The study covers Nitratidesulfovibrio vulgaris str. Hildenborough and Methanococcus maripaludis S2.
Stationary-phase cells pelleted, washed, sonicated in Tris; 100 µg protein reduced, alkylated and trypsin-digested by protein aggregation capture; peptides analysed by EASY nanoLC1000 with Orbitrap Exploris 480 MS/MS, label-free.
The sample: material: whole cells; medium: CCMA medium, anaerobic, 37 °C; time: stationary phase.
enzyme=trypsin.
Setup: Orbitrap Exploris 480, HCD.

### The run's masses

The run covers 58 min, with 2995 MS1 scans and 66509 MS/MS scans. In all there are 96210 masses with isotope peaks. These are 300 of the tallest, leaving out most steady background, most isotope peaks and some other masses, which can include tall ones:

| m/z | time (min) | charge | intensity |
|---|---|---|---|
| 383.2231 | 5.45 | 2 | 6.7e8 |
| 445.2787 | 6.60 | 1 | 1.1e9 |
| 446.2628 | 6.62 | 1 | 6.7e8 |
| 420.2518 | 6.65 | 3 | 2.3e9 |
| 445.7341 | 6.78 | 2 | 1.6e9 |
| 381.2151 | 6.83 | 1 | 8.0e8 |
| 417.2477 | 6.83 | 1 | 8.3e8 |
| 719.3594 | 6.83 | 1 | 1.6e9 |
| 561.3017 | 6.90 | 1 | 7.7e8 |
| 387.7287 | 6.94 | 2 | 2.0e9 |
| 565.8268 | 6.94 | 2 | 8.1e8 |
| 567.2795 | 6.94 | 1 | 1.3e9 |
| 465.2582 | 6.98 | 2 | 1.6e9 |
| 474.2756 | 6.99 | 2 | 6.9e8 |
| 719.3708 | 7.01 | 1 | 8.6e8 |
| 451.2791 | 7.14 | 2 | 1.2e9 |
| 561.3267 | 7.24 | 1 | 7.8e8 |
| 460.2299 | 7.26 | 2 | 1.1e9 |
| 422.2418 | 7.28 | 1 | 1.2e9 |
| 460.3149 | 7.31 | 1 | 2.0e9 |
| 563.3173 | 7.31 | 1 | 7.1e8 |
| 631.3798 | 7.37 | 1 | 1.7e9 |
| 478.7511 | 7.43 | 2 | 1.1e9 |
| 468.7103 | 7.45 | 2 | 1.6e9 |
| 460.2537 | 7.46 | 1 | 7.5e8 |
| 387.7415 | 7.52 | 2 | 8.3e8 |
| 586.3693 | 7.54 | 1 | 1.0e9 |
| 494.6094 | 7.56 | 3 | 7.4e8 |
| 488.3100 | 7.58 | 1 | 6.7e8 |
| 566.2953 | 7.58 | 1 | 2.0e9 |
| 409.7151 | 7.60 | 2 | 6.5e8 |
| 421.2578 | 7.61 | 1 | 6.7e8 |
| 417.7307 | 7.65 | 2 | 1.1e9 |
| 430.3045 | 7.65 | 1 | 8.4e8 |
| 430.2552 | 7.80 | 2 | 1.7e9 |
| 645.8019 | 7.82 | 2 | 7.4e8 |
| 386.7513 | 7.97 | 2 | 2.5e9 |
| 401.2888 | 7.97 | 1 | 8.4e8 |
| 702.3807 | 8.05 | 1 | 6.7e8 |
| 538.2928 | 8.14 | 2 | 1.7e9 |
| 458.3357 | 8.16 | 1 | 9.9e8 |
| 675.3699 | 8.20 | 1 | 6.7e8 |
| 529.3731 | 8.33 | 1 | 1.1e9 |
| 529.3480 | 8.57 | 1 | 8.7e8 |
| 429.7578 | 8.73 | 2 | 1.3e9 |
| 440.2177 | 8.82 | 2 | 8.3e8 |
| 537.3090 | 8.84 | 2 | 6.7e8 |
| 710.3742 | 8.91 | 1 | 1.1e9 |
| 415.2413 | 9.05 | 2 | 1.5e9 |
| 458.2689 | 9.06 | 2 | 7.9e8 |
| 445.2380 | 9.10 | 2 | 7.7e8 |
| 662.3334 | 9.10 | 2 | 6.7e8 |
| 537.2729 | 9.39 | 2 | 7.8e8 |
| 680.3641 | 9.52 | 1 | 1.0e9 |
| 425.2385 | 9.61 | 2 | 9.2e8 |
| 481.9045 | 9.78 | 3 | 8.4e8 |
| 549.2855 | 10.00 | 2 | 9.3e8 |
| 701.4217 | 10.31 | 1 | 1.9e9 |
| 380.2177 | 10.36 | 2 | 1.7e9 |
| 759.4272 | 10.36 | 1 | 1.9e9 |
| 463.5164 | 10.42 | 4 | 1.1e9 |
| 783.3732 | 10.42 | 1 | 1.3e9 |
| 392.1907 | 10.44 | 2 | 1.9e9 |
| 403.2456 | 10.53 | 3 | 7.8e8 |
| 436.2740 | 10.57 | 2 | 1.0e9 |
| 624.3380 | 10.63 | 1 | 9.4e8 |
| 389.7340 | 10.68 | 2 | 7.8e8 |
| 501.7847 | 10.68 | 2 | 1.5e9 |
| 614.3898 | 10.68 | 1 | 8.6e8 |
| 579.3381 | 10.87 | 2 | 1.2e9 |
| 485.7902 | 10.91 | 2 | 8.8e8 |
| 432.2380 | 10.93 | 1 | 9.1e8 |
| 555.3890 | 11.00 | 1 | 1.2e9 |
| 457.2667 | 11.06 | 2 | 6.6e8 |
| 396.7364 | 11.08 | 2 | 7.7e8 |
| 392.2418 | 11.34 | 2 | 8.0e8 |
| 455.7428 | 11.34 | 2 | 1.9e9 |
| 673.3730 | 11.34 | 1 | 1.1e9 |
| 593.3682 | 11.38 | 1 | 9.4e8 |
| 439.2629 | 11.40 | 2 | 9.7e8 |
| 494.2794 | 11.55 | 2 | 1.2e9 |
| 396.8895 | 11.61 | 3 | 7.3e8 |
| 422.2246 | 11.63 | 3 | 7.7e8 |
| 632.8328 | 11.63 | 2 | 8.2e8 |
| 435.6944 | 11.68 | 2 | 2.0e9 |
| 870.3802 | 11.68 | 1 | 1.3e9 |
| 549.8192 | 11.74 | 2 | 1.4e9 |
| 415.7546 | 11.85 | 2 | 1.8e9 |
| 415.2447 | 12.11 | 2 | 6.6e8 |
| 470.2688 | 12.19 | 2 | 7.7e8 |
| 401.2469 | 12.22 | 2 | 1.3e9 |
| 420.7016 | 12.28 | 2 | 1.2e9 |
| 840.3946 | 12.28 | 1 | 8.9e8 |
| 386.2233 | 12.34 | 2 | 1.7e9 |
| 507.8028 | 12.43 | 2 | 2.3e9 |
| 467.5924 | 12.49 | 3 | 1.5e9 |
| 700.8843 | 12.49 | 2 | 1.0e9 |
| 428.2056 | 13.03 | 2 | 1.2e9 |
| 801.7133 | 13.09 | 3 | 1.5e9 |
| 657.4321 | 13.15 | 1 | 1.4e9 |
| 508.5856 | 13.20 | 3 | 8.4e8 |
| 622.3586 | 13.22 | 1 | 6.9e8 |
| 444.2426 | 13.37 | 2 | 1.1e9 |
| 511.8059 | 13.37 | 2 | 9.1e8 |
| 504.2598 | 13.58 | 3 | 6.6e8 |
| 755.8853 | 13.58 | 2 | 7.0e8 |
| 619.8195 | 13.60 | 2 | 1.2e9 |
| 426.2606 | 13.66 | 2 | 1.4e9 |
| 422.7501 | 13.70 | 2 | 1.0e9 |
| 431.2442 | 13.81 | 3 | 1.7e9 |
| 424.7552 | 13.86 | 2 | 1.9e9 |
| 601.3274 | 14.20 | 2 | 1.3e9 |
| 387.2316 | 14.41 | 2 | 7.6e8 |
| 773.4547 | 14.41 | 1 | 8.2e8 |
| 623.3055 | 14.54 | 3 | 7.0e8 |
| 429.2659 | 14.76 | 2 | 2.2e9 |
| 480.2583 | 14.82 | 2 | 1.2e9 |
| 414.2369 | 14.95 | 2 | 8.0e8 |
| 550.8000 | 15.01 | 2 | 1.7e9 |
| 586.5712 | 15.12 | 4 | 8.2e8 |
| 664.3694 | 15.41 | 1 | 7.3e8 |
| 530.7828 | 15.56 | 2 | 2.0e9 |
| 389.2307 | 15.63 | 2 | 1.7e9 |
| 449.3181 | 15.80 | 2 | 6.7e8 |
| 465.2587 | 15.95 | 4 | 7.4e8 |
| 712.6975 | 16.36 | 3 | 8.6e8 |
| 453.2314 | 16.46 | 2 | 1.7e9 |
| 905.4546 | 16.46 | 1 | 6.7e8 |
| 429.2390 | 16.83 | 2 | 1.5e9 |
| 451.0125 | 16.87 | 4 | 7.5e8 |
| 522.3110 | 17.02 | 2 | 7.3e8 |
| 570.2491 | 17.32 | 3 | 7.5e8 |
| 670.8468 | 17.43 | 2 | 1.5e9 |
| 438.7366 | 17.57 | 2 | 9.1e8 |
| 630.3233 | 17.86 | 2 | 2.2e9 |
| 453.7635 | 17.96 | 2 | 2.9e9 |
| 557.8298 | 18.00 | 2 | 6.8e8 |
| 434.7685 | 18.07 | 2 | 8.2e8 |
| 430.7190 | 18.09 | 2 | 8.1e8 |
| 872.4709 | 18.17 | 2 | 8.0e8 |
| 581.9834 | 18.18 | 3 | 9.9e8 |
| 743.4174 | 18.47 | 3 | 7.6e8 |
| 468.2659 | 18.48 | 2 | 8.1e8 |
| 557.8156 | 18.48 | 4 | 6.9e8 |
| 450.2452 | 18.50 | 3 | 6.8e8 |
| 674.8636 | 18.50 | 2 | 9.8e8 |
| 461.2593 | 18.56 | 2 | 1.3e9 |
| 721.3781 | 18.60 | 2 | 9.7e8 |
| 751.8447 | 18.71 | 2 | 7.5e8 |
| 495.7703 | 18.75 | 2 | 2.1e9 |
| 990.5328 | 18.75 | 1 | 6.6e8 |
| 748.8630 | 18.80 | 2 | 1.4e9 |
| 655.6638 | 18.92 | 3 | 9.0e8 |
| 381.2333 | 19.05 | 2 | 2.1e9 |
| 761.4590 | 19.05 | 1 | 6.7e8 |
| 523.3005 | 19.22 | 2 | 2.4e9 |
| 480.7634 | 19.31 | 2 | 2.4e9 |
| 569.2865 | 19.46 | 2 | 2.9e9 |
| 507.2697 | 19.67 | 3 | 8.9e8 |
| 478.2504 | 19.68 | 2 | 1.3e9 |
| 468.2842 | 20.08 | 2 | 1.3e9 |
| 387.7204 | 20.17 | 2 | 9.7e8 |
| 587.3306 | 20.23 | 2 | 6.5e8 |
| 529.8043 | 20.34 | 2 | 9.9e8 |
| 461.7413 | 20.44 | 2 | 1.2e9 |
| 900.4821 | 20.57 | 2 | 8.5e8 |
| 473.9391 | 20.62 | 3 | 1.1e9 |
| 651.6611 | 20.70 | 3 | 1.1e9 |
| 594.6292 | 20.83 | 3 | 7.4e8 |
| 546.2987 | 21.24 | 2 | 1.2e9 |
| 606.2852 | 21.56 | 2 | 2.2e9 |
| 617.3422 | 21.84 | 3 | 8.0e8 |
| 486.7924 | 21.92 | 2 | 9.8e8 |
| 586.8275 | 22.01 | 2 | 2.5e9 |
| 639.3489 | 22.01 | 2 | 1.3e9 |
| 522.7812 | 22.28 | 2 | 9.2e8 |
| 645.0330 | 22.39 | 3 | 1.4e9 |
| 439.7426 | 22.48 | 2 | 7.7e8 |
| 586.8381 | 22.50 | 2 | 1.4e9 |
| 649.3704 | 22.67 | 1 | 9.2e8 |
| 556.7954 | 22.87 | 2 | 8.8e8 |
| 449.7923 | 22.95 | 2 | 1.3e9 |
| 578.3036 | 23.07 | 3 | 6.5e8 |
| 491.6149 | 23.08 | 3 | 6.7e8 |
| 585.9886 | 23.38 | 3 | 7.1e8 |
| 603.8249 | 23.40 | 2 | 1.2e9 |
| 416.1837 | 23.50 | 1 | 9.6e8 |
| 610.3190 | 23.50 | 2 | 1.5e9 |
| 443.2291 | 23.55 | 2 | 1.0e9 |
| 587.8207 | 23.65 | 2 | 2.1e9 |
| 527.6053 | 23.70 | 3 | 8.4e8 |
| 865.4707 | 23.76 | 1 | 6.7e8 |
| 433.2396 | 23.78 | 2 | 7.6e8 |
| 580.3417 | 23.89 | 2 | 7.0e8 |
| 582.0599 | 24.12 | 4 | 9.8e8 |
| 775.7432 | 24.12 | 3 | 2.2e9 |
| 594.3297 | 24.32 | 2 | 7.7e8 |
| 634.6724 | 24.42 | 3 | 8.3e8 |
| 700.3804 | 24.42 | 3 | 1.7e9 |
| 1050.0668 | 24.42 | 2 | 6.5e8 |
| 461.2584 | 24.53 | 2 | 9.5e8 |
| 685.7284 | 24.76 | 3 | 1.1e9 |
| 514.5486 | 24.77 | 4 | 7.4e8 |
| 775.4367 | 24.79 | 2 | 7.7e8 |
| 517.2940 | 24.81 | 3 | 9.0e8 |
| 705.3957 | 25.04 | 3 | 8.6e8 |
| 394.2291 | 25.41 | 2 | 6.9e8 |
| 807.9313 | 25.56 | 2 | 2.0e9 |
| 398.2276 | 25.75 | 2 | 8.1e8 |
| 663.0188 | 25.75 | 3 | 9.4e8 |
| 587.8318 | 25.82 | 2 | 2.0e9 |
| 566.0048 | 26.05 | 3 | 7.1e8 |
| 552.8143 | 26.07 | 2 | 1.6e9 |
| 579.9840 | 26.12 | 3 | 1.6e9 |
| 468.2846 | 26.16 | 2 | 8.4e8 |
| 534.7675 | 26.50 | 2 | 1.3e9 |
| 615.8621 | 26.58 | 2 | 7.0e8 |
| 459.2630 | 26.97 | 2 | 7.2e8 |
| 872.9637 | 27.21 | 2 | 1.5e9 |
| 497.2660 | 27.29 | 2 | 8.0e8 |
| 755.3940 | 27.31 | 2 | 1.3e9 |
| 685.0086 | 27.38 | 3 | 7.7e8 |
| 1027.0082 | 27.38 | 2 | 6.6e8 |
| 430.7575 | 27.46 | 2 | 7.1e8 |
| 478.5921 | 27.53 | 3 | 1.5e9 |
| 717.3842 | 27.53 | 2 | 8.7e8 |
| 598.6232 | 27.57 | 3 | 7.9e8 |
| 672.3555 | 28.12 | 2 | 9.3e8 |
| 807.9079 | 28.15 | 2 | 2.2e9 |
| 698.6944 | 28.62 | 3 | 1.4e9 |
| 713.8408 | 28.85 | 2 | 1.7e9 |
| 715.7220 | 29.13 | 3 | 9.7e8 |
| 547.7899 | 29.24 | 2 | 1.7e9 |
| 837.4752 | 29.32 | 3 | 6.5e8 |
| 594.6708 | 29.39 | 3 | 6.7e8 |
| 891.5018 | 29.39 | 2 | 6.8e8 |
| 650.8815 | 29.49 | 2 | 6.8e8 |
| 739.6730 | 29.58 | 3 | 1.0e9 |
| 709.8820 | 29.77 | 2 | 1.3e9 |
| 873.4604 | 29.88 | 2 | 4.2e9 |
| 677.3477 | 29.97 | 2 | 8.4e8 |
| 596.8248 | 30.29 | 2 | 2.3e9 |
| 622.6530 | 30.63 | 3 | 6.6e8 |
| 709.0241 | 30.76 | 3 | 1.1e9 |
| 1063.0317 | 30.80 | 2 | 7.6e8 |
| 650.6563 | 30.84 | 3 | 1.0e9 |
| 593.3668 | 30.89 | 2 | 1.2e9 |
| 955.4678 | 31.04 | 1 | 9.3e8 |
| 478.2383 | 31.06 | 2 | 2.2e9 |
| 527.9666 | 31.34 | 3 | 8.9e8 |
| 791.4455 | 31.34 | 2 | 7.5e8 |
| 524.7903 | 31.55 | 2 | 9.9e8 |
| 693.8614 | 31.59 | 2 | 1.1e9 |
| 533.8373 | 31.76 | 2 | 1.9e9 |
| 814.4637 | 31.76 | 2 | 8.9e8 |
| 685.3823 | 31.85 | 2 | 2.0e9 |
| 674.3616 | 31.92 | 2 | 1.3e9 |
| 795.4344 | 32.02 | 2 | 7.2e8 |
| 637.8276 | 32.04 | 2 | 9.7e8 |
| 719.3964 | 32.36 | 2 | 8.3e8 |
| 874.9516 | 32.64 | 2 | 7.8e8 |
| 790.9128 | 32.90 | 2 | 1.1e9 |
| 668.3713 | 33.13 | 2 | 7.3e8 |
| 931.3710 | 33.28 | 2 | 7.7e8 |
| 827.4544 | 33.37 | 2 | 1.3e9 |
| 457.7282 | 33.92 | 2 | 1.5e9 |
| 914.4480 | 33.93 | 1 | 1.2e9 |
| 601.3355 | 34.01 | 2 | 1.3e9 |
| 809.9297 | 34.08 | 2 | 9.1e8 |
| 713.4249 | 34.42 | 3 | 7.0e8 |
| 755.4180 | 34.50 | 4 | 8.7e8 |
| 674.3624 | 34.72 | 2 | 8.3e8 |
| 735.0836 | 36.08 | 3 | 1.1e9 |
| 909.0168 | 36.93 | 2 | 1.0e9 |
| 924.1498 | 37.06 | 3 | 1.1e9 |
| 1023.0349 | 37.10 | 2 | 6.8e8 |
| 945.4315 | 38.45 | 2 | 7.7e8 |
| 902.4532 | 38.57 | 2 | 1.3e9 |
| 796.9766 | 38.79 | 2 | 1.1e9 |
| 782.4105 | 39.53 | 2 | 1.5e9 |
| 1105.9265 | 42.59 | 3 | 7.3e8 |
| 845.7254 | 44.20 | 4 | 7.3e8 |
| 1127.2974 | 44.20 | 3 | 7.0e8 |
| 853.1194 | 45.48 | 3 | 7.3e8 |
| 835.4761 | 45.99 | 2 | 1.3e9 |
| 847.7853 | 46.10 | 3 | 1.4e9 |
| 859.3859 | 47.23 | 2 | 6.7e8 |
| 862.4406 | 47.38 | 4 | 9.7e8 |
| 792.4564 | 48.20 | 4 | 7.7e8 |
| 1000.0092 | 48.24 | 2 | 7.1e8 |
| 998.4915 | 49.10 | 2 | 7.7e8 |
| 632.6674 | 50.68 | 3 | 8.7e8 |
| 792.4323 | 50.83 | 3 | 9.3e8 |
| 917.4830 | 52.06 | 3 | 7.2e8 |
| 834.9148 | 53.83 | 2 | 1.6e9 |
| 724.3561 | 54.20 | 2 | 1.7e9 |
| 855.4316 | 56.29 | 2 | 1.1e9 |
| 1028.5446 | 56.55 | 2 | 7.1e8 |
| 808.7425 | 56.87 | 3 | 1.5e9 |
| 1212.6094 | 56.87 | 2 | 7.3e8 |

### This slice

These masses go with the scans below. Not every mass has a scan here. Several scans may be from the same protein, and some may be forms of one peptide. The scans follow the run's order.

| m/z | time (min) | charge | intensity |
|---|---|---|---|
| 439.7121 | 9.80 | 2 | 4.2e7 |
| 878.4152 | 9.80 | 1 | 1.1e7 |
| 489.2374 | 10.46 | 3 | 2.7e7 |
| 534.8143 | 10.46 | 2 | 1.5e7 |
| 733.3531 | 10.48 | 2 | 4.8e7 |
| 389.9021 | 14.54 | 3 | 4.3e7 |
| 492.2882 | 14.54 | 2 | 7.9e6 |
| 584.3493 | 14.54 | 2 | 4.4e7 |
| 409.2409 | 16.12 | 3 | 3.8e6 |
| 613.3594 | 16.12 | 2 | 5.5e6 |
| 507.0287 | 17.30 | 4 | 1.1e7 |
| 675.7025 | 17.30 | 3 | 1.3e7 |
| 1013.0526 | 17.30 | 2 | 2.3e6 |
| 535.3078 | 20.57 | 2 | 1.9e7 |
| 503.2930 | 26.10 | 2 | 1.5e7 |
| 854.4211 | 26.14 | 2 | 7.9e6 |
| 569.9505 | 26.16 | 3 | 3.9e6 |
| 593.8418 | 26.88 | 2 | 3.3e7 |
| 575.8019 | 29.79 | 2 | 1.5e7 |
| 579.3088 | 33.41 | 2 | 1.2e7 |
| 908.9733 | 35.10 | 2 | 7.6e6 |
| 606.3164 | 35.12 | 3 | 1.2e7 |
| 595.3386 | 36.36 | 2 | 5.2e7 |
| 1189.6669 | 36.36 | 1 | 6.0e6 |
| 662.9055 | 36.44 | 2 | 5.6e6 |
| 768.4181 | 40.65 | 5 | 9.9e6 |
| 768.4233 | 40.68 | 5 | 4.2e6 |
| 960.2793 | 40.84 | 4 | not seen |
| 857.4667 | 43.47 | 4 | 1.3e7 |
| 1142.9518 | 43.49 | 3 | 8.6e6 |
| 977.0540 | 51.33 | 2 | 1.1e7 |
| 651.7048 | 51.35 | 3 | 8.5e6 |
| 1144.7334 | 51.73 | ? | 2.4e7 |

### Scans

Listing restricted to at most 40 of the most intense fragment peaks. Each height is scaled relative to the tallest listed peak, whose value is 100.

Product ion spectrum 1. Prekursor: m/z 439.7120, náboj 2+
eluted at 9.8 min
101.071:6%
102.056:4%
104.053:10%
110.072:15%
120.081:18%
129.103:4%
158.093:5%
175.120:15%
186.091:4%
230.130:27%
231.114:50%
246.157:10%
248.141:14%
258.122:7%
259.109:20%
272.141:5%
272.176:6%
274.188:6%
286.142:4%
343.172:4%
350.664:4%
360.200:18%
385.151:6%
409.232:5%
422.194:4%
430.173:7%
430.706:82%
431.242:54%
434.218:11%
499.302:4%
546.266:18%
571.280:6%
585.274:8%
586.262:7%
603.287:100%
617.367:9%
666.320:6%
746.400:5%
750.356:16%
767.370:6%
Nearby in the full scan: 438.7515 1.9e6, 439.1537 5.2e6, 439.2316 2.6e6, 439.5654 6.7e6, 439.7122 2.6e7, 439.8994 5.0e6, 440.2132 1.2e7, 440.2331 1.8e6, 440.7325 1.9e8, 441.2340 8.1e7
Sequence: QFGDANAR, confident
Fragment ions:
  603.287 y_6
  430.706 p-H2O^2+
  431.242 y_4
  259.109 b_2-NH3
  120.081 imm. F
  360.200 y_3
  546.266 y_5
  750.356 y_7
  175.120 y_1
  248.141 a_2
  246.157 y_2
  585.274 y_6-H2O
  586.262 y_6-NH3
  258.122 b_2-H2O
  430.173 b_4-H2O
  101.071 a_1
  158.093 y_1-NH3
  343.172 y_3-NH3

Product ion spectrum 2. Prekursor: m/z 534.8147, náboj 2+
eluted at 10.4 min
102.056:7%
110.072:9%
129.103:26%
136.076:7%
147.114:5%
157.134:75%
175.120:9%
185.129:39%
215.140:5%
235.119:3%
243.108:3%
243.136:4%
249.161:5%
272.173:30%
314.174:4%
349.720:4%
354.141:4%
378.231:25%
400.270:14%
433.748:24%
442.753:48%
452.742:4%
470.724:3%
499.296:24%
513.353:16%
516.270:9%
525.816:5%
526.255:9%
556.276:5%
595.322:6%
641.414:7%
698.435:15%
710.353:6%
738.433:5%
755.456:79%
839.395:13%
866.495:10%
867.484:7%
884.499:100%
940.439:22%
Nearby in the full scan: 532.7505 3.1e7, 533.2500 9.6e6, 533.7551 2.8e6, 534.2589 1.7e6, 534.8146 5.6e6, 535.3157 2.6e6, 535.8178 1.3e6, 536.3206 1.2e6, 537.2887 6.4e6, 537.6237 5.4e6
Sequence: ALEGGQLKPR, confident
Fragment ions:
  884.499 y_8
  755.456 y_7
  157.134 a_2
  442.753 y_8^2+
  185.129 b_2
  272.173 y_2
  378.231 y_7^2+
  499.296 y_9^2+
  433.748 y_8-H2O^2+
  513.353 y_4
  698.435 y_6
  400.270 y_3
  866.495 y_8-H2O
  175.120 y_1
  102.056 imm. E
  641.414 y_5
  215.140 internal LE-CO
  738.433 y_7-NH3
  556.276 b_6
  243.136 internal LE
  349.720 y_6^2+
  314.174 b_3
  243.108 internal GGQ
Likely interfering peptide: KTEDYISGR (2+), giving y_5 595.322, y_6 710.353, y_7 839.395, y_8 940.439

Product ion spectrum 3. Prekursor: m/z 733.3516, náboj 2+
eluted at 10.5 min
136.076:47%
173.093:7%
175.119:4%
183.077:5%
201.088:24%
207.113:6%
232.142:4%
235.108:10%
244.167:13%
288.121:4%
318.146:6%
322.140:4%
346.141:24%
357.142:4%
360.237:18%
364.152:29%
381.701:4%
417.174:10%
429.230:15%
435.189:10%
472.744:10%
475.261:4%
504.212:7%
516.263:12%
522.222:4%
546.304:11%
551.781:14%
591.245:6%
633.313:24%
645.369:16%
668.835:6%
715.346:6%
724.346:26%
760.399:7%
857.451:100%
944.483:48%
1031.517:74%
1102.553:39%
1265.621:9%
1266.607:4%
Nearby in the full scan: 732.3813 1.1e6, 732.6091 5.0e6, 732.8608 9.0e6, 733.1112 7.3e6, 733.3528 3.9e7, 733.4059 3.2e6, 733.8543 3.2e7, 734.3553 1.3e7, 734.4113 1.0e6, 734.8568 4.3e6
Sequence: EAYASSPDVADKGR, confident
Fragment ions:
  857.451 y_8
  1031.517 y_10
  944.483 y_9
  136.076 imm. Y
  1102.553 y_11
  364.152 b_3
  724.346 p-H2O^2+
  633.313 y_12^2+
  346.141 b_3-H2O
  201.088 b_2
  360.237 y_3
  645.369 y_6
  429.230 y_8^2+
  551.781 y_11^2+
  516.263 y_10^2+
  546.304 y_5
  472.744 y_9^2+
  235.108 internal AY
  435.189 b_4
  1265.621 y_12
  173.093 a_2
  760.399 y_7
  504.212 b_5-H2O
  207.113 internal AY-CO
  591.245 b_6-H2O
  668.835 y_13^2+
  183.077 b_2-H2O
  232.142 y_2
  475.261 y_4
  322.140 internal YAS
  522.222 b_5
  175.119 y_1

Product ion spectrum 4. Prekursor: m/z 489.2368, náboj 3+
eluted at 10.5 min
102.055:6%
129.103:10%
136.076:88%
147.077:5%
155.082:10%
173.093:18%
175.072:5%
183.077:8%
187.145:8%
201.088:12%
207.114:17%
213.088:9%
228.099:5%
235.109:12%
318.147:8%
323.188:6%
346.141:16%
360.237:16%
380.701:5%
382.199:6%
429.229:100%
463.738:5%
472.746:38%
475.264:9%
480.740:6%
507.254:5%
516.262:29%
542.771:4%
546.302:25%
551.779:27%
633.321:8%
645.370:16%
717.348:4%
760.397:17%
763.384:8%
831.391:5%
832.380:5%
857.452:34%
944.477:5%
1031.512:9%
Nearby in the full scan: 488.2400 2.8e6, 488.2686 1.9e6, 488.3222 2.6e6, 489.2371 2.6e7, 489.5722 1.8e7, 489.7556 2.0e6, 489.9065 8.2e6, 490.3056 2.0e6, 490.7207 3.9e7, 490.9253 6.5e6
The same neutral mass as scan 3, in a different charge state and at about the same time. The peaks in common include that scan's y_7, y_8, y_8^2+, y_9, y_9^2+, y_10, y_10^2+ and y_11^2+.
Sequence: EAYASSPDVADKGR, confident
Fragment ions:
  429.229 y_8^2+
  136.076 imm. Y
  472.746 y_9^2+
  857.452 y_8
  516.262 y_10^2+
  551.779 y_11^2+
  546.302 y_5
  173.093 a_2
  207.114 internal AY-CO
  760.397 y_7
  346.141 b_3-H2O
  360.237 y_3
  645.370 y_6
  235.109 internal AY
  201.088 b_2
  475.264 y_4
  213.088 internal PD
  1031.512 y_10
  183.077 b_2-H2O
  102.055 a_1
  323.188 y_6^2+
  463.738 y_9-H2O^2+
  944.477 y_9
  380.701 y_7^2+
  507.254 y_10-H2O^2+
  175.072 internal SS
  147.077 internal SS-CO
  542.771 y_11-H2O^2+

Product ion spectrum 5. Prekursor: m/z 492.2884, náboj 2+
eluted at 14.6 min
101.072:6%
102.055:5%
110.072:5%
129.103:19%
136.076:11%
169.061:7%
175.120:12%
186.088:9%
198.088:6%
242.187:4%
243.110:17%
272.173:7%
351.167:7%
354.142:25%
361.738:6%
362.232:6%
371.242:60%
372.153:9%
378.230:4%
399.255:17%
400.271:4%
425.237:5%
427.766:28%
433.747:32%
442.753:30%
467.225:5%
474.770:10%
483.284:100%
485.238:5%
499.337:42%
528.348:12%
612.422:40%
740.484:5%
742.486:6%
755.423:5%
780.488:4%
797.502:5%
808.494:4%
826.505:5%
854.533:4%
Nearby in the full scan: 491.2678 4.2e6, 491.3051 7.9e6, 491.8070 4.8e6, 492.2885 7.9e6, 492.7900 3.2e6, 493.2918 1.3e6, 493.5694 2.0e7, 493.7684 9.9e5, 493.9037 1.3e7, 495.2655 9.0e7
Sequence: EGGQLKPRV, confident
Fragment ions:
  483.284 p-H2O^2+
  371.242 y_3
  499.337 y_4
  612.422 y_5
  433.747 b_8^2+
  427.766 y_8^2+
  354.142 b_4-H2O
  399.255 y_7^2+
  243.110 internal GGQ
  186.088 internal GQ
  372.153 b_4
  169.061 b_2-H2O
  362.232 y_6-NH3^2+
  101.072 imm. Q
  425.237 b_8-NH3^2+
  797.502 y_7
  467.225 b_5-H2O
  102.055 a_1
  740.484 y_6
  485.238 b_5
  242.187 internal LK

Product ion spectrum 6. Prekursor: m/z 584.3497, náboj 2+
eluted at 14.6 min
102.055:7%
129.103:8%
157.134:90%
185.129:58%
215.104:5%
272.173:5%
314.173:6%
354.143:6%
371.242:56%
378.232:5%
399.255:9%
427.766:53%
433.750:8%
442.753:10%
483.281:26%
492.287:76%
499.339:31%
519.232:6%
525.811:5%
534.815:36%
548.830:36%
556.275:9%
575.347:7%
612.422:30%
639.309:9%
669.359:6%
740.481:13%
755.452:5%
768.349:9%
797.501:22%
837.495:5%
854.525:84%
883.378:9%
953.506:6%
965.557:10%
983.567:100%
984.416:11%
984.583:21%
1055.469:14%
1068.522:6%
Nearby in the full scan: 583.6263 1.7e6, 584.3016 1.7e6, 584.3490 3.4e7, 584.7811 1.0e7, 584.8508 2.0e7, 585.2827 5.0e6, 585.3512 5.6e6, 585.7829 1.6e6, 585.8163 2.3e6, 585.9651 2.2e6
Compared with scan 2, the neutral mass is about 99.07 Da heavier. Recurring here: scan 2's b_2, b_3 and b_6. Moved by the same mass: that scan's y_2 to 371.242 (y_3 here), y_3 to 499.339 (y_4 here), y_4 to 612.422 (y_5 here), y_5 to 740.481 (y_6 here), y_6 to 797.501 (y_7 here).
Sequence: ALEGGQLKPRV, confident
Fragment ions:
  983.567 y_9
  157.134 a_2
  854.525 y_8
  492.287 y_9^2+
  185.129 b_2
  371.242 y_3
  427.766 y_8^2+
  548.830 y_10^2+
  499.339 y_4
  612.422 y_5
  483.281 y_9-H2O^2+
  797.501 y_7
  740.481 y_6
  965.557 y_9-H2O
  399.255 y_7^2+
  556.275 b_6
  575.347 p-H2O^2+
  102.055 imm. E
  669.359 b_7
  314.173 b_3
  837.495 y_8-NH3
  525.811 b_10^2+

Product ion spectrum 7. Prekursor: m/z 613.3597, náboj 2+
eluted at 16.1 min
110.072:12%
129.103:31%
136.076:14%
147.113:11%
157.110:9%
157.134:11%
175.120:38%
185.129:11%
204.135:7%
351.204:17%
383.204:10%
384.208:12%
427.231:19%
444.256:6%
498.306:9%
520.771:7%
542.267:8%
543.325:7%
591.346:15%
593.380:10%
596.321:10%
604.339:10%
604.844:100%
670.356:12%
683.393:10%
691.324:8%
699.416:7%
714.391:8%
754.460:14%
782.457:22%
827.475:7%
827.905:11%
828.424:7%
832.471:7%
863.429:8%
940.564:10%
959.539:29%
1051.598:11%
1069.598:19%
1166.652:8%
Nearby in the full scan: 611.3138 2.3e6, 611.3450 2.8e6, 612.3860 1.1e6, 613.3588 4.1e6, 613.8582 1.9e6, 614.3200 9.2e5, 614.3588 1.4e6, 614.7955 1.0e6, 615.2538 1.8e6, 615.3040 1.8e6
Sequence: RELLGNVPATR, confident
Fragment ions:
  604.844 p-NH3^2+
  175.120 y_1
  782.457 b_7
  1069.598 y_10
  427.231 y_4-NH3
  754.460 a_7
  1051.598 b_10
  604.339 p-H2O^2+
  683.393 b_6
  940.564 y_9
  157.110 y_1-H2O
  714.391 y_7
  543.325 y_5
  827.475 y_8
  444.256 y_4

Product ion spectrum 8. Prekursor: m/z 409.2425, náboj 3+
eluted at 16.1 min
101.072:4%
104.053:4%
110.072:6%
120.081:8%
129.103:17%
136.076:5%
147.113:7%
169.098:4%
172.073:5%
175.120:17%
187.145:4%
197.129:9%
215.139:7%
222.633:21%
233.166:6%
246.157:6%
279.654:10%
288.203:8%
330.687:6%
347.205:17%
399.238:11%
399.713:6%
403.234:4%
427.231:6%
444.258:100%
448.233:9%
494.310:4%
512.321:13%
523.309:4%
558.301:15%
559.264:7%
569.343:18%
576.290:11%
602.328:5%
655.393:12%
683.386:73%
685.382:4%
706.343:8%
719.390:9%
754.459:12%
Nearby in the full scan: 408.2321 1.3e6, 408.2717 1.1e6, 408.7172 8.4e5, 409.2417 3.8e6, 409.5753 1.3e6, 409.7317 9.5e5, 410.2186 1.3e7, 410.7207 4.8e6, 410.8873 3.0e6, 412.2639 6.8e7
The same neutral mass as scan 7, at another charge and at about the same time. Recurring here: that scan's b_6, y_1 and y_4.
Sequence: RELLGNVPATR, confident
Fragment ions:
  444.258 y_4
  683.386 b_6
  222.633 y_4^2+
  569.343 b_5
  175.120 y_1
  347.205 y_3
  512.321 b_4
  655.393 a_6
  399.238 b_3
  197.129 internal VP
  427.231 y_4-NH3
  172.073 internal GN
  403.234 p-H2O^3+
  169.098 internal PA
  494.310 b_4-H2O

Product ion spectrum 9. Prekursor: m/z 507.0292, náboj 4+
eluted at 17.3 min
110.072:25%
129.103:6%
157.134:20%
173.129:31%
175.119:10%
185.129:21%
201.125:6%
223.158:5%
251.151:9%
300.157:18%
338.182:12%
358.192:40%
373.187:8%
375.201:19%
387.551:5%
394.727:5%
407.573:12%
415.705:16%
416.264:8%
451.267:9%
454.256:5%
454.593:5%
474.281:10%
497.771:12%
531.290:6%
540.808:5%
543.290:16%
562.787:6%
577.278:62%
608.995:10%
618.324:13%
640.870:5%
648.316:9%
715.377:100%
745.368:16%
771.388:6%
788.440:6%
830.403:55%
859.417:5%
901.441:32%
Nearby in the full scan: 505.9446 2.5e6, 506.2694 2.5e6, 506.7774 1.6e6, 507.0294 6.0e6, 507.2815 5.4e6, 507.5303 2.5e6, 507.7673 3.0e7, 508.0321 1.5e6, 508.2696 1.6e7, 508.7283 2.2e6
Sequence: SIHLSLHIHKNPAAMAER, confident
Fragment ions:
  577.278 y_5
  173.129 a_2
  110.072 imm. H
  375.201 y_3
  745.368 y_7
  338.182 b_3
  608.995 y_16^3+
  175.119 y_1
  451.267 b_4
  648.316 y_6
  373.187 y_7^2+
  788.440 b_7
  201.125 b_2
  562.787 y_10^2+
  859.417 y_8
  640.870 b_11^2+
  394.727 b_7^2+
Likely interfering peptide: IADPSDALGR (2+), giving b_2 185.129, b_3 300.157, y_4 416.264, y_5 531.290, y_6 618.324, y_7 715.377, y_8 830.403, y_9 901.441

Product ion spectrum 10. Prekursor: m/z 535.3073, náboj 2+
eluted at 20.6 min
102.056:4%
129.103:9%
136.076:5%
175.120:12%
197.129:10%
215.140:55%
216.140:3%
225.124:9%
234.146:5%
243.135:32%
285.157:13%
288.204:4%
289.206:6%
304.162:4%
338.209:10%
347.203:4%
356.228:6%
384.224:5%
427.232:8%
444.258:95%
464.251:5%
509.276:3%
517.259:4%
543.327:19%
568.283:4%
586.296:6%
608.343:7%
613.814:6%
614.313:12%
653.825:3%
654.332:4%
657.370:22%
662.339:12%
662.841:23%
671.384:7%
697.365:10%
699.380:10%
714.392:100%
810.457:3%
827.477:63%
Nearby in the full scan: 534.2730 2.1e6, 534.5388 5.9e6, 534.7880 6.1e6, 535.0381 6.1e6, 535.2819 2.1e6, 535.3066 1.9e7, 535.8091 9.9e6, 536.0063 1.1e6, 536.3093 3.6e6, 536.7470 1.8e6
Against scan 7, the neutral mass is about 156.10 Da lighter. The peaks in common include scan 7's y_1, y_4, y_5, y_7 and y_8.
Sequence: ELLGNVPATR, confident
Fragment ions:
  714.392 y_7
  444.258 y_4
  827.477 y_8
  215.140 a_2
  243.135 b_2
  657.370 y_6
  543.327 y_5
  285.157 internal LGN
  175.120 y_1
  697.365 y_7-NH3
  338.209 b_3-H2O
  197.129 internal VP
  225.124 b_2-H2O
  427.232 y_4-NH3
  608.343 b_6-H2O
  384.224 internal LGNV
  102.056 a_1
  347.203 y_3
  509.276 b_5-H2O
  810.457 y_8-NH3

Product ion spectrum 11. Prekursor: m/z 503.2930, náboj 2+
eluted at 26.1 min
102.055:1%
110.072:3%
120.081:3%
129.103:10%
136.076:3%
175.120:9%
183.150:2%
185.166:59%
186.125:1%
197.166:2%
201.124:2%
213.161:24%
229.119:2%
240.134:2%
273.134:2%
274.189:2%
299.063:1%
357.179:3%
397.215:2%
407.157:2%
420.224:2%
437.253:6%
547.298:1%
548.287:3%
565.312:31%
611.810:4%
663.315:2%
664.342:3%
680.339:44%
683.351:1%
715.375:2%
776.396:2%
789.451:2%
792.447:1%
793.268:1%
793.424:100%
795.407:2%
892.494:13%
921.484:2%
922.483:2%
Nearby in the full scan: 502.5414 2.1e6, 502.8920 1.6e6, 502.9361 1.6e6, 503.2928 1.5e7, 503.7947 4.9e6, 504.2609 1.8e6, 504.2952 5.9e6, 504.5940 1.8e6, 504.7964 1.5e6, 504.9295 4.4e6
Sequence: LVIDQYVR, confident
Fragment ions:
  793.424 y_6
  185.166 a_2
  680.339 y_5
  565.312 y_4
  213.161 b_2
  892.494 y_7
  175.120 y_1
  437.253 y_3
  548.287 y_4-NH3
  136.076 imm. Y
  357.179 internal IDQ
  229.119 internal ID
  201.124 internal ID-CO
  715.375 b_6-NH3
  420.224 y_3-NH3
  776.396 y_6-NH3
  274.189 y_2
  663.315 y_5-NH3
  407.157 internal DQY
  397.215 y_6^2+
  547.298 y_4-H2O

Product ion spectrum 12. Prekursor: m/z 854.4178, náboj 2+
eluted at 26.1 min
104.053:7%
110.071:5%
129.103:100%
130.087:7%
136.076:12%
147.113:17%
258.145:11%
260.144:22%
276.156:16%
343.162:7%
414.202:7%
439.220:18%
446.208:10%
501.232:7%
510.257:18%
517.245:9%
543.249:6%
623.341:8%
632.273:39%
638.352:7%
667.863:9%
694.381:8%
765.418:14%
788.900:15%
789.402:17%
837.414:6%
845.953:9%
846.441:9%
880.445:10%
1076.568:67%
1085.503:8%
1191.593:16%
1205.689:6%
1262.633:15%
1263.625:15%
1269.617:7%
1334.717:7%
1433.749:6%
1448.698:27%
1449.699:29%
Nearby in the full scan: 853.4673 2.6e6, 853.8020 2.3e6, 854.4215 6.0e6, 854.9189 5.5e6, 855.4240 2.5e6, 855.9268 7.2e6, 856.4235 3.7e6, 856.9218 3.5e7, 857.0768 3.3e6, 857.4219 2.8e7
Sequence: MKGEADPVDAALAYEK, confident
Fragment ions:
  129.103 y_1-H2O
  1076.568 y_10
  632.273 b_6
  1449.699 y_14 M+1
  1448.698 y_14
  260.144 b_2
  510.257 y_4
  439.220 y_3
  789.402 y_15^2+ M+1
  147.113 y_1
  1191.593 y_11
  276.156 y_2
  788.900 y_15^2+
  1262.633 y_12
  765.418 y_7
  136.076 imm. Y
  258.145 y_2-H2O
  880.445 y_8
  446.208 b_4
  517.245 b_5
  623.341 y_5
  694.381 y_6
  1085.503 b_11
  104.053 imm. M
  1269.617 b_13
  130.087 y_1-NH3
  543.249 b_11^2+

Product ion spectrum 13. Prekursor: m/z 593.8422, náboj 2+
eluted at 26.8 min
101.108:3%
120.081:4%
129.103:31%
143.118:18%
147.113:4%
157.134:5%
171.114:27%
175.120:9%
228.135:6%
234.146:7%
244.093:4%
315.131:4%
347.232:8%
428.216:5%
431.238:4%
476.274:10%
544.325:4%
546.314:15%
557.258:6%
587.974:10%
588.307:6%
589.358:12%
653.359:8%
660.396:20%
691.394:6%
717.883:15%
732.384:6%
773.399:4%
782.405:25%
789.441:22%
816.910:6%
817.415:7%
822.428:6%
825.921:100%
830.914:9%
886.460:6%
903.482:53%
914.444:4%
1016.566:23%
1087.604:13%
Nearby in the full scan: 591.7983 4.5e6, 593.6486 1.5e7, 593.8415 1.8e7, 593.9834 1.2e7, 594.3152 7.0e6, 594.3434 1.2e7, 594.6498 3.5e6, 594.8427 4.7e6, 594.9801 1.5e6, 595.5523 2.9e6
Sequence: VAINEALELSK, confident
Fragment ions:
  903.482 y_8
  129.103 y_1-H2O
  171.114 b_2
  1016.566 y_9
  789.441 y_7
  660.396 y_6
  143.118 a_2
  1087.604 y_10
  589.358 y_5
  476.274 y_4
  347.232 y_3
  234.146 y_2
  228.135 internal IN
  886.460 y_8-NH3
  428.216 internal AINE
  244.093 internal NE
  315.131 internal NEA
  147.113 y_1
  101.108 imm. K

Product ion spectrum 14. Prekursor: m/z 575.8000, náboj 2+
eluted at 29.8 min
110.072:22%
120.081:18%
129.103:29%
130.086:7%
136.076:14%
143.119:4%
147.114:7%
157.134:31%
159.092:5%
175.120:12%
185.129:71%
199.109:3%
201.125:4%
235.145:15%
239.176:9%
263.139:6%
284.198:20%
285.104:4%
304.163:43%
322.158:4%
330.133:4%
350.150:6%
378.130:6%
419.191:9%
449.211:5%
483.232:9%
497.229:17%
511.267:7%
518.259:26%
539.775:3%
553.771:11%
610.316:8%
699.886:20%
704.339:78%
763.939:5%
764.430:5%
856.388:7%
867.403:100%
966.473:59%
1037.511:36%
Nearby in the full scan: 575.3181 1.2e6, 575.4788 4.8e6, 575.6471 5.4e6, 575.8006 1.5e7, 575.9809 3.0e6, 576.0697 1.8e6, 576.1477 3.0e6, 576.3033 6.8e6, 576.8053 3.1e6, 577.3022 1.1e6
Sequence: IAVYWVDER, confident
Fragment ions:
  867.403 y_6
  704.339 y_5
  185.129 b_2
  966.473 y_7
  304.163 y_2
  1037.511 y_8
  157.134 a_2
  518.259 y_4
  284.198 b_3
  235.145 internal VY-CO
  136.076 imm. Y
  175.120 y_1
  419.191 y_3
  350.150 internal YW
  263.139 internal VY
  159.092 imm. W
  322.158 internal YW-CO

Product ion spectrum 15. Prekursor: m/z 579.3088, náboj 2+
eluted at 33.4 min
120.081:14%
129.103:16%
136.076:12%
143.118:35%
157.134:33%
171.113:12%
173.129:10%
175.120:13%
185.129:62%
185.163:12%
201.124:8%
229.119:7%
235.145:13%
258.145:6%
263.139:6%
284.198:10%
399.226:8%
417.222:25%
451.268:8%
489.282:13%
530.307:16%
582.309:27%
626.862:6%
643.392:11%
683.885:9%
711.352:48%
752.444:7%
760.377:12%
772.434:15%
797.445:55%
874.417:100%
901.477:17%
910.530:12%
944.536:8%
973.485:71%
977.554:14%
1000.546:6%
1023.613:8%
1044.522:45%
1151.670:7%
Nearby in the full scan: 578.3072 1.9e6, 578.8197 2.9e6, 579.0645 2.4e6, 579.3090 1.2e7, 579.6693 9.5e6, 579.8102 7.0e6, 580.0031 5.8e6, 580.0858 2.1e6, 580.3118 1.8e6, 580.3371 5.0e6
Sequence: IAVYEMLYR, confident
Fragment ions:
  874.417 y_6
  973.485 y_7
  185.129 b_2
  711.352 y_5
  1044.522 y_8
  143.118 internal AV-CO
  157.134 a_2
  582.309 y_4
  175.120 y_1
  235.145 internal VY-CO
  171.113 internal AV
  136.076 imm. Y
  284.198 b_3
  451.268 y_3
  263.139 internal VY
Likely interfering peptide: GVVEELLGQGR (2+), giving y_4 417.222, y_5 530.307, y_6 643.392, y_7 772.434, b_8 797.445, y_8 901.477, y_9 1000.546

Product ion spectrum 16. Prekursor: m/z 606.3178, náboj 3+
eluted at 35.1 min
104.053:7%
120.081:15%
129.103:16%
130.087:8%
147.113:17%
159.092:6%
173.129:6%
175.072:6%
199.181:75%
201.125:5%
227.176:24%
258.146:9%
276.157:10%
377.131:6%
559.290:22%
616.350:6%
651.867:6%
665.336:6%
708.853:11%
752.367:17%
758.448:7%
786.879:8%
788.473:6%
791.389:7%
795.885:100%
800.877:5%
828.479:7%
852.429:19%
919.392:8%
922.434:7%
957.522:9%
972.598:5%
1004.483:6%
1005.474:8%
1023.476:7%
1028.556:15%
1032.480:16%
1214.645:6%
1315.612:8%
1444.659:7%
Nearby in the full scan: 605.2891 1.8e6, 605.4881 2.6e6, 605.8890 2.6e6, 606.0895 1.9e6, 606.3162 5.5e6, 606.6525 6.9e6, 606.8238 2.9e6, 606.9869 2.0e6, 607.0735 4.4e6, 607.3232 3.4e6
Sequence: LLSSSDWAERLPWEK, confident
Fragment ions:
  795.885 y_13^2+
  199.181 a_2
  227.176 b_2
  559.290 y_4
  852.429 y_14^2+
  147.113 y_1
  752.367 y_12^2+
  129.103 y_1-H2O
  1028.556 y_8
  708.853 y_11^2+
  276.157 y_2
  957.522 y_7
  258.146 y_2-H2O
  786.879 y_13-H2O^2+
  130.087 y_1-NH3
  828.479 y_6
  159.092 imm. W
  377.131 internal SSSD
  665.336 y_10^2+
  173.129 internal LS-CO
  1214.645 y_9
  175.072 internal SS
  201.125 internal LS

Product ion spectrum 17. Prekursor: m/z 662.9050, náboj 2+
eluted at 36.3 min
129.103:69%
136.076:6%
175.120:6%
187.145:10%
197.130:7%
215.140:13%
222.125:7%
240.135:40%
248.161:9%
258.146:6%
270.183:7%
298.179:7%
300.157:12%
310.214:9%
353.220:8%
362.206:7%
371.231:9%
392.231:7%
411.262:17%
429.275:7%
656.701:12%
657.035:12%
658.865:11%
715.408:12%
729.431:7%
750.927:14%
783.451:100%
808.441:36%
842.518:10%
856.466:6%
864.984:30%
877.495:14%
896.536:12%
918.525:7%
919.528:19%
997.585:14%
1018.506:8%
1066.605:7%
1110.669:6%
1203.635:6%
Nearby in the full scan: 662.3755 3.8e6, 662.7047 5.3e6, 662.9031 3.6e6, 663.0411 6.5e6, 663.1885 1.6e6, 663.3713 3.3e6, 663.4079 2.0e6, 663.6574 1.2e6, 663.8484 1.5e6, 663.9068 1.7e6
Sequence: LTLTLPVLNNAR, fairly confident
Fragment ions:
  783.451 y_7
  411.262 b_4-H2O
  997.585 y_9
  215.140 b_2
  896.536 y_8
  187.145 a_2
  310.214 b_3-H2O
  429.275 b_4
  392.231 y_7^2+
  197.130 b_2-H2O
  175.120 y_1
  1110.669 y_10

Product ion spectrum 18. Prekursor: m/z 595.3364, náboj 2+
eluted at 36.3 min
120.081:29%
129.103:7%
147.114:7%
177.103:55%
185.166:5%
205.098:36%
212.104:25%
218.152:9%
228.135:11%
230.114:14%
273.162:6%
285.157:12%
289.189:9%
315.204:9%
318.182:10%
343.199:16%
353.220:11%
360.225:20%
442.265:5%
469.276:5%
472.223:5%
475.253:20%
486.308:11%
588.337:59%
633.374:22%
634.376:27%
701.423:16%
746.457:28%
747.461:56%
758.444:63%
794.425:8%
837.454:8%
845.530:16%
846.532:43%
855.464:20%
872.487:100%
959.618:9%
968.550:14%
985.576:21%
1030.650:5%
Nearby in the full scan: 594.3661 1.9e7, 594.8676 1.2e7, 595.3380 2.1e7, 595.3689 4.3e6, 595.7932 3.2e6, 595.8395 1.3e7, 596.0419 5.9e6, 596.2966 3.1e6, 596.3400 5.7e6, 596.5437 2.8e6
Sequence: GFINGILDAAAK, confident
Fragment ions:
  872.487 y_9
  758.444 y_8
  588.337 y_6
  177.103 a_2
  205.098 b_2
  120.081 imm. F
  985.576 y_10
  475.253 y_5
  360.225 y_4
  855.464 y_9-NH3
  343.199 y_4-NH3
  701.423 y_7
  968.550 y_10-NH3
  285.157 internal ING
  228.135 internal IN
  318.182 b_3
  289.189 y_3
  218.152 y_2
  129.103 y_1-H2O
  147.114 y_1
  472.223 b_5-NH3
Likely interfering peptide: ASALVIFPTIR (2+), giving b_3 230.114, b_5 442.265, y_4 486.308, y_5 633.374, y_6 746.457, y_7 845.530

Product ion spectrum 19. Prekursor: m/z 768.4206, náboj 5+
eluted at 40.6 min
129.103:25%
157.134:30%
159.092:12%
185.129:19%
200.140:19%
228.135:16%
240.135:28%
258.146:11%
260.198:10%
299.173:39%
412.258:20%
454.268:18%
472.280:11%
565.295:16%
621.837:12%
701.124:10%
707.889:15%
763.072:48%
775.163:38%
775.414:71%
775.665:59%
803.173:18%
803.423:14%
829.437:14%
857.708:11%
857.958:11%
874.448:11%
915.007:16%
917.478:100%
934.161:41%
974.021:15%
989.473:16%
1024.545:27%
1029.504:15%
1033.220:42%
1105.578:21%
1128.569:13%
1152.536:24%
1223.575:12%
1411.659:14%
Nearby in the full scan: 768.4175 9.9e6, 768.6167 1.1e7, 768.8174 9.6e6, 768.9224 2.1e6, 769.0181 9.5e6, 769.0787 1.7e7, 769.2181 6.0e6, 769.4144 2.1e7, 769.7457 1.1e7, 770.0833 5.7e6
Sequence: ALNLLSEPSLPAHFVRPPSGDLVWIVDDAAARGPEK, tentative
Fragment ions:
  1033.220 y_29^3+
  934.161 y_26^3+
  299.173 b_3
  157.134 a_2
  129.103 y_1-H2O
  412.258 b_4
  185.129 b_2
  1029.504 y_10
  1128.569 y_11
  159.092 imm. W
  258.146 y_2-H2O
Likely interfering peptide: EKTLPVILSTAYDSFQHDLK (3+), giving y_2 260.198, b_4 472.280, y_7 874.448, y_8 989.473, y_9 1152.536, y_10 1223.575, y_12 1411.659

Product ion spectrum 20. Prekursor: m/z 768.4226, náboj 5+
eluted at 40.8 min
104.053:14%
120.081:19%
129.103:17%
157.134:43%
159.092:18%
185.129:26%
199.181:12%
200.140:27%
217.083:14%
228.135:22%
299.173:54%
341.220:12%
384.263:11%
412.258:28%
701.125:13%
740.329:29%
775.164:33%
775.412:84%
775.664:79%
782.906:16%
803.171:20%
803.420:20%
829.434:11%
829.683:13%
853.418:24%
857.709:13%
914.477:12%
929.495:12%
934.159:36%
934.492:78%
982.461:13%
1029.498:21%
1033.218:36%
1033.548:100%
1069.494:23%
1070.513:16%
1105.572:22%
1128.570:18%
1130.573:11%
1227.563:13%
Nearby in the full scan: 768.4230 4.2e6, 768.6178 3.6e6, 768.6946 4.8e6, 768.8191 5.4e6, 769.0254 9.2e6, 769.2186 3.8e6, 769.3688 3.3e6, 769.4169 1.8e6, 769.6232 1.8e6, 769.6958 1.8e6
Sequence: ALNLLSEPSLPAHFVRPPSGDLVWIVDDAAARGPEK, tentative
Fragment ions:
  1033.548 y_29^3+ M+1
  934.492 y_26^3+ M+1
  299.173 b_3
  157.134 a_2
  934.159 y_26^3+
  1033.218 y_29^3+
  412.258 b_4
  185.129 b_2
  1029.498 y_10
  120.081 imm. F
  1128.570 y_11
  159.092 imm. W
  129.103 y_1-H2O
  341.220 internal LNL
  914.477 y_9
  384.263 a_4
Likely interfering peptide: MGAGEKLNFESASEIFDEMAK (3+), giving y_6 740.329, y_7 853.418, y_8 982.461, y_9 1069.494, y_11 1227.563

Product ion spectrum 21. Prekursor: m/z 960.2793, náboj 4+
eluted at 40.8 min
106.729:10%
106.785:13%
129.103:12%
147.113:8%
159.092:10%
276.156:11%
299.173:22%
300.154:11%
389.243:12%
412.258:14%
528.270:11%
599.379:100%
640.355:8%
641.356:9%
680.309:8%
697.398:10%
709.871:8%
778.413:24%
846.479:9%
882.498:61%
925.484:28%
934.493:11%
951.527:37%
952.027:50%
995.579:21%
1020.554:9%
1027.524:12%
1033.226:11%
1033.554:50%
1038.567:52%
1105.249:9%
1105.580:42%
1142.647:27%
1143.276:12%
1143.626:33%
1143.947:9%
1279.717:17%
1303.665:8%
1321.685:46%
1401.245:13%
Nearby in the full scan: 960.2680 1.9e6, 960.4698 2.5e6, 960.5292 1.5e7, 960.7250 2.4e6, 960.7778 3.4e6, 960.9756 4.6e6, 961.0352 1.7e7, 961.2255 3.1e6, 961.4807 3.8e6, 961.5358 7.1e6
Sequence: ALNLLSEPSLPAHFVRPPSGDLVWIVDDAAARGPEK, tentative
Fragment ions:
  1038.567 b_10
  1033.554 b_20-H2O^2+
  925.484 b_9
  299.173 b_3
  412.258 b_4
  129.103 y_1-H2O
  276.156 y_2
  1033.226 y_29^3+
  159.092 imm. W
  1020.554 b_10-H2O
  1105.249 y_31^3+
  147.113 y_1
Likely interfering peptide: EVALDLHFIPADPLLEK (2+), giving b_3 300.154, y_3 389.243, b_5 528.270, y_5 599.379, b_6 641.356, b_7 778.413, y_8 882.498, y_9 995.579, y_10 1142.647, y_11 1279.717, b_12 1321.685

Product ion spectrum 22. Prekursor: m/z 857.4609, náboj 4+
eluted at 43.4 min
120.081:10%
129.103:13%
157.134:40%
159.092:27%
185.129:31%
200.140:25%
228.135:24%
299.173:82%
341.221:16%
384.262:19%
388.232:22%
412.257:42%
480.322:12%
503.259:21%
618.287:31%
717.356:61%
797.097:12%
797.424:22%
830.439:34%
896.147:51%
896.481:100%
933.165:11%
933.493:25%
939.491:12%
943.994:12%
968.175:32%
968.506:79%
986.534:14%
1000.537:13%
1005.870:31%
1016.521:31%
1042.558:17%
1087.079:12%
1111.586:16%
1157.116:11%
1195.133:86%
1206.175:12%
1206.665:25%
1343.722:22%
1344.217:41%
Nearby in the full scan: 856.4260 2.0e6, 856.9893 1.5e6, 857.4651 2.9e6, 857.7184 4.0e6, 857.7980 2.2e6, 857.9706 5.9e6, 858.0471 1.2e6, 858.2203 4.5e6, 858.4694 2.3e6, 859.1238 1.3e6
Sequence: ALNLLSEPSLPAHFVRPPSGDLVWIVDDAAAR, fairly confident
Fragment ions:
  896.481 y_25^3+ M+1
  1195.133 y_22^2+
  299.173 b_3
  968.506 y_27^3+ M+1
  717.356 y_7
  896.147 y_25^3+
  412.257 b_4
  157.134 a_2
  830.439 y_8
  968.175 y_27^3+
  185.129 b_2
  618.287 y_6
  1016.521 y_9
  1005.870 y_28^3+
  159.092 imm. W
  1206.665 b_12
  200.140 internal LN-CO
  228.135 internal LN
  388.232 y_4
  503.259 y_5
  384.262 a_4
  341.221 internal LNL
  797.097 y_22^3+
  1206.175 b_23^2+
  120.081 imm. F

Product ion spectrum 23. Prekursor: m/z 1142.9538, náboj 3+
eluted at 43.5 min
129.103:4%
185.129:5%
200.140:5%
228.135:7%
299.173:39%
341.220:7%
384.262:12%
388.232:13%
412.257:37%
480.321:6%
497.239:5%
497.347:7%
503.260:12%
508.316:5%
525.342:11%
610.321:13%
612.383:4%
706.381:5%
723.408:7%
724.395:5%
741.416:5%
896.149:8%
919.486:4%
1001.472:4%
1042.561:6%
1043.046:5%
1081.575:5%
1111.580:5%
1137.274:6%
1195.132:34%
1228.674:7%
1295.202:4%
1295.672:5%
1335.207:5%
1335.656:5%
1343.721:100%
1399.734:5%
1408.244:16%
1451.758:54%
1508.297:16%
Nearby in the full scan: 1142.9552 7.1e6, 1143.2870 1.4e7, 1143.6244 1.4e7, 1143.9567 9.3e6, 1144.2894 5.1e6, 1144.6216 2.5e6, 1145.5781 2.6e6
The same neutral mass as scan 22, at another charge and at about the same time. Recurring here: scan 22's b_2, b_3, b_4, y_4, y_5 and y_22^2+.
Sequence: ALNLLSEPSLPAHFVRPPSGDLVWIVDDAAAR, fairly confident
Fragment ions:
  1451.758 y_27^2+
  299.173 b_3
  412.257 b_4
  1195.132 y_22^2+
  1508.297 y_28^2+
  1408.244 y_26^2+
  388.232 y_4
  384.262 a_4
  503.260 y_5
  525.342 b_5
  723.408 b_7-H2O
  341.220 internal LNL
  497.347 a_5
  1228.674 y_11
  228.135 internal LN
  1137.274 p-NH3^3+
  185.129 b_2
  1399.734 y_26-NH3^2+
  741.416 b_7
  1081.575 y_30^3+
  200.140 internal LN-CO
  508.316 b_5-NH3
  724.395 b_7-NH3
  1335.207 y_25-NH3^2+
  919.486 y_17^2+

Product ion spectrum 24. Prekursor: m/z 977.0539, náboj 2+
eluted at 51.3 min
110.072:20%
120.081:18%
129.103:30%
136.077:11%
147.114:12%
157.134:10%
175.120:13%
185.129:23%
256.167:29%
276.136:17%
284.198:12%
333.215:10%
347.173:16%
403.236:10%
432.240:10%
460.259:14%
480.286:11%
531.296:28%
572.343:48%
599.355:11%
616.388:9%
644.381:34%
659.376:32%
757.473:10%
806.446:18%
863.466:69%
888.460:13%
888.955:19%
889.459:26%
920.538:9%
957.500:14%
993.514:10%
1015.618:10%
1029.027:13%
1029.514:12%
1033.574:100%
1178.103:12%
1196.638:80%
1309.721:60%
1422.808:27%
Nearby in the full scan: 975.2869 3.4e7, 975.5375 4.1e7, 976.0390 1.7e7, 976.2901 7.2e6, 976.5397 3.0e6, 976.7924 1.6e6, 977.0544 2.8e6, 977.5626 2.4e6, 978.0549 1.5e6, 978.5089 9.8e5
Sequence: ALAFQILYGLGFSPAASVK, confident
Fragment ions:
  1033.574 y_11
  1196.638 y_12
  863.466 y_9
  1309.721 y_13
  572.343 y_6
  644.381 b_6
  659.376 y_7
  129.103 y_1-H2O
  256.167 b_3
  531.296 b_5
  1422.808 y_14
  185.129 b_2
  806.446 y_8
  120.081 imm. F
  276.136 internal FQ
  347.173 internal AFQ
  460.259 internal LAFQ
  147.114 y_1
  136.077 imm. Y
  157.134 a_2
  333.215 y_3
  403.236 b_4
  757.473 b_7
  432.240 y_9^2+
  616.388 a_6
  920.538 b_8

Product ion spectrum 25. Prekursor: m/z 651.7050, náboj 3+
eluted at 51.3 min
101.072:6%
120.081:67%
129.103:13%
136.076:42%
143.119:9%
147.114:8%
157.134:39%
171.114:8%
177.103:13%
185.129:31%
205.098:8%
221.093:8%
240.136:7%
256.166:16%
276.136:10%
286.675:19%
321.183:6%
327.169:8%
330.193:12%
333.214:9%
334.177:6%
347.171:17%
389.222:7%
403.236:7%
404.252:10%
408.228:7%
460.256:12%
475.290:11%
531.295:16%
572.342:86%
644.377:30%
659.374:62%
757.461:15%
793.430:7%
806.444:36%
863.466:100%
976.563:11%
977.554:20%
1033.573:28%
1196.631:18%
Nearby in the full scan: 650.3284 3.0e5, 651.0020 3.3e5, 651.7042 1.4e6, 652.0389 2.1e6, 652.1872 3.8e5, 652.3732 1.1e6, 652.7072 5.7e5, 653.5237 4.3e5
Same neutral mass as scan 24, at another charge and at about the same time. The peaks in common include that scan's y_1, y_3, y_6, y_7, y_8, y_9, y_11 and y_12.
Sequence: ALAFQILYGLGFSPAASVK, confident
Fragment ions:
  863.466 y_9
  572.342 y_6
  120.081 imm. F
  659.374 y_7
  136.076 imm. Y
  157.134 a_2
  806.444 y_8
  185.129 b_2
  644.377 b_6
  1033.573 y_11
  977.554 b_9
  286.675 y_6^2+
  1196.631 y_12
  347.171 internal AFQ
  531.295 b_5
  256.166 b_3
  757.461 b_7
  129.103 y_1-H2O
  177.103 internal GF-CO
  460.256 internal LAFQ
  330.193 y_7^2+
  475.290 y_5
  404.252 y_4
  276.136 internal FQ
  333.214 y_3
  143.119 internal GL-CO
  171.114 internal GL
  205.098 internal GF
  147.114 y_1
  327.169 internal SPAA
  221.093 internal YG
  240.136 internal PAA
  389.222 internal FQI
  403.236 b_4
  321.183 y_7-H2O^2+
  101.072 imm. Q
  334.177 internal LYG

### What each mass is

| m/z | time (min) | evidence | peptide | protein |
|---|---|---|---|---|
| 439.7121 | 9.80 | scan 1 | QFGDANAR | nusB |
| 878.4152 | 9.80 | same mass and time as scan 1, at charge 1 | QFGDANAR | nusB |
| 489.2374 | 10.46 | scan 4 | EAYASSPDVADKGR | nusB |
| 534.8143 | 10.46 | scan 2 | ALEGGQLKPR | nusB |
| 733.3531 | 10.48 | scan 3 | EAYASSPDVADKGR | nusB |
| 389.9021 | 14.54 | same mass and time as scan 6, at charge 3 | ALEGGQLKPRV | nusB |
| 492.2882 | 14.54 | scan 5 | EGGQLKPRV | nusB |
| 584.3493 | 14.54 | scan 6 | ALEGGQLKPRV | nusB |
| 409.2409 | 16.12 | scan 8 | RELLGNVPATR | pgl |
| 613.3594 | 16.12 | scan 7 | RELLGNVPATR | pgl |
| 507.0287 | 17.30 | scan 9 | SIHLSLHIHKNPAAMAER | pgl |
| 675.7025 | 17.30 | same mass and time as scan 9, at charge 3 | SIHLSLHIHKNPAAMAER | pgl |
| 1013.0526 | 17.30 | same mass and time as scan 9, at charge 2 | SIHLSLHIHKNPAAMAER | pgl |
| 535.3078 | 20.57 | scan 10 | ELLGNVPATR | pgl |
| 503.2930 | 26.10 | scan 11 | LVIDQYVR | pgl |
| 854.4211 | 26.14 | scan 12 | MKGEADPVDAALAYEK | pgl |
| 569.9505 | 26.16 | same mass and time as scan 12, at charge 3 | MKGEADPVDAALAYEK | pgl |
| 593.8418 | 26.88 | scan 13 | VAINEALELSK | nusB |
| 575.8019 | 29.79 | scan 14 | IAVYWVDER | pgl |
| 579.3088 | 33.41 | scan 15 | IAVYEMLYR | nusB |
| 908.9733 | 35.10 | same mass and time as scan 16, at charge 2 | LLSSSDWAERLPWEK | pgl |
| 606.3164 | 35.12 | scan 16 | LLSSSDWAERLPWEK | pgl |
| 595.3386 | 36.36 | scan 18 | GFINGILDAAAK | nusB |
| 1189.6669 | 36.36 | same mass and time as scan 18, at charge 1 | GFINGILDAAAK | nusB |
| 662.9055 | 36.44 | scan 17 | LTLTLPVLNNAR | pgl |
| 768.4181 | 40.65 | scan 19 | ALNLLSEPSLPAHFVRPPSGDLVWIVDDAAARGPEK (uncertain) | pgl, if the peptide is right |
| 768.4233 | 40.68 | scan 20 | ALNLLSEPSLPAHFVRPPSGDLVWIVDDAAARGPEK (uncertain) | pgl, if the peptide is right |
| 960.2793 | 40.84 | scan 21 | ALNLLSEPSLPAHFVRPPSGDLVWIVDDAAARGPEK (uncertain) | pgl, if the peptide is right |
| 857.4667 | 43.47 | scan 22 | ALNLLSEPSLPAHFVRPPSGDLVWIVDDAAAR | pgl |
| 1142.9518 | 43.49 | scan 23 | ALNLLSEPSLPAHFVRPPSGDLVWIVDDAAAR | pgl |
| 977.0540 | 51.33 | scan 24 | ALAFQILYGLGFSPAASVK | nusB |
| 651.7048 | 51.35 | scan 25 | ALAFQILYGLGFSPAASVK | nusB |
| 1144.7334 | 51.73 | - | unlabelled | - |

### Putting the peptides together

- Scans 1, 2, 3, 4, 5, 6, 13, 15, 18, 24 and 25: 9 peptides of Transcription antitermination protein NusB (nusB, Q72CT6, Nitratidesulfovibrio vulgaris). These scans cover residues 14-32, 36-49, 97-105 and 112-153 of its 153 residues.
- Scans 7, 8, 9, 10, 11, 12, 14, 16, 17, 22 and 23: 9 peptides of 6-phosphogluconolactonase (pgl, Q729N7, Nitratidesulfovibrio vulgaris). These scans cover residues 6-23, 58-81, 97-107, 111-126, 171-178, 185-196 and 214-245 of its 249 residues. Scans 19, 20 and 21 may belong here too.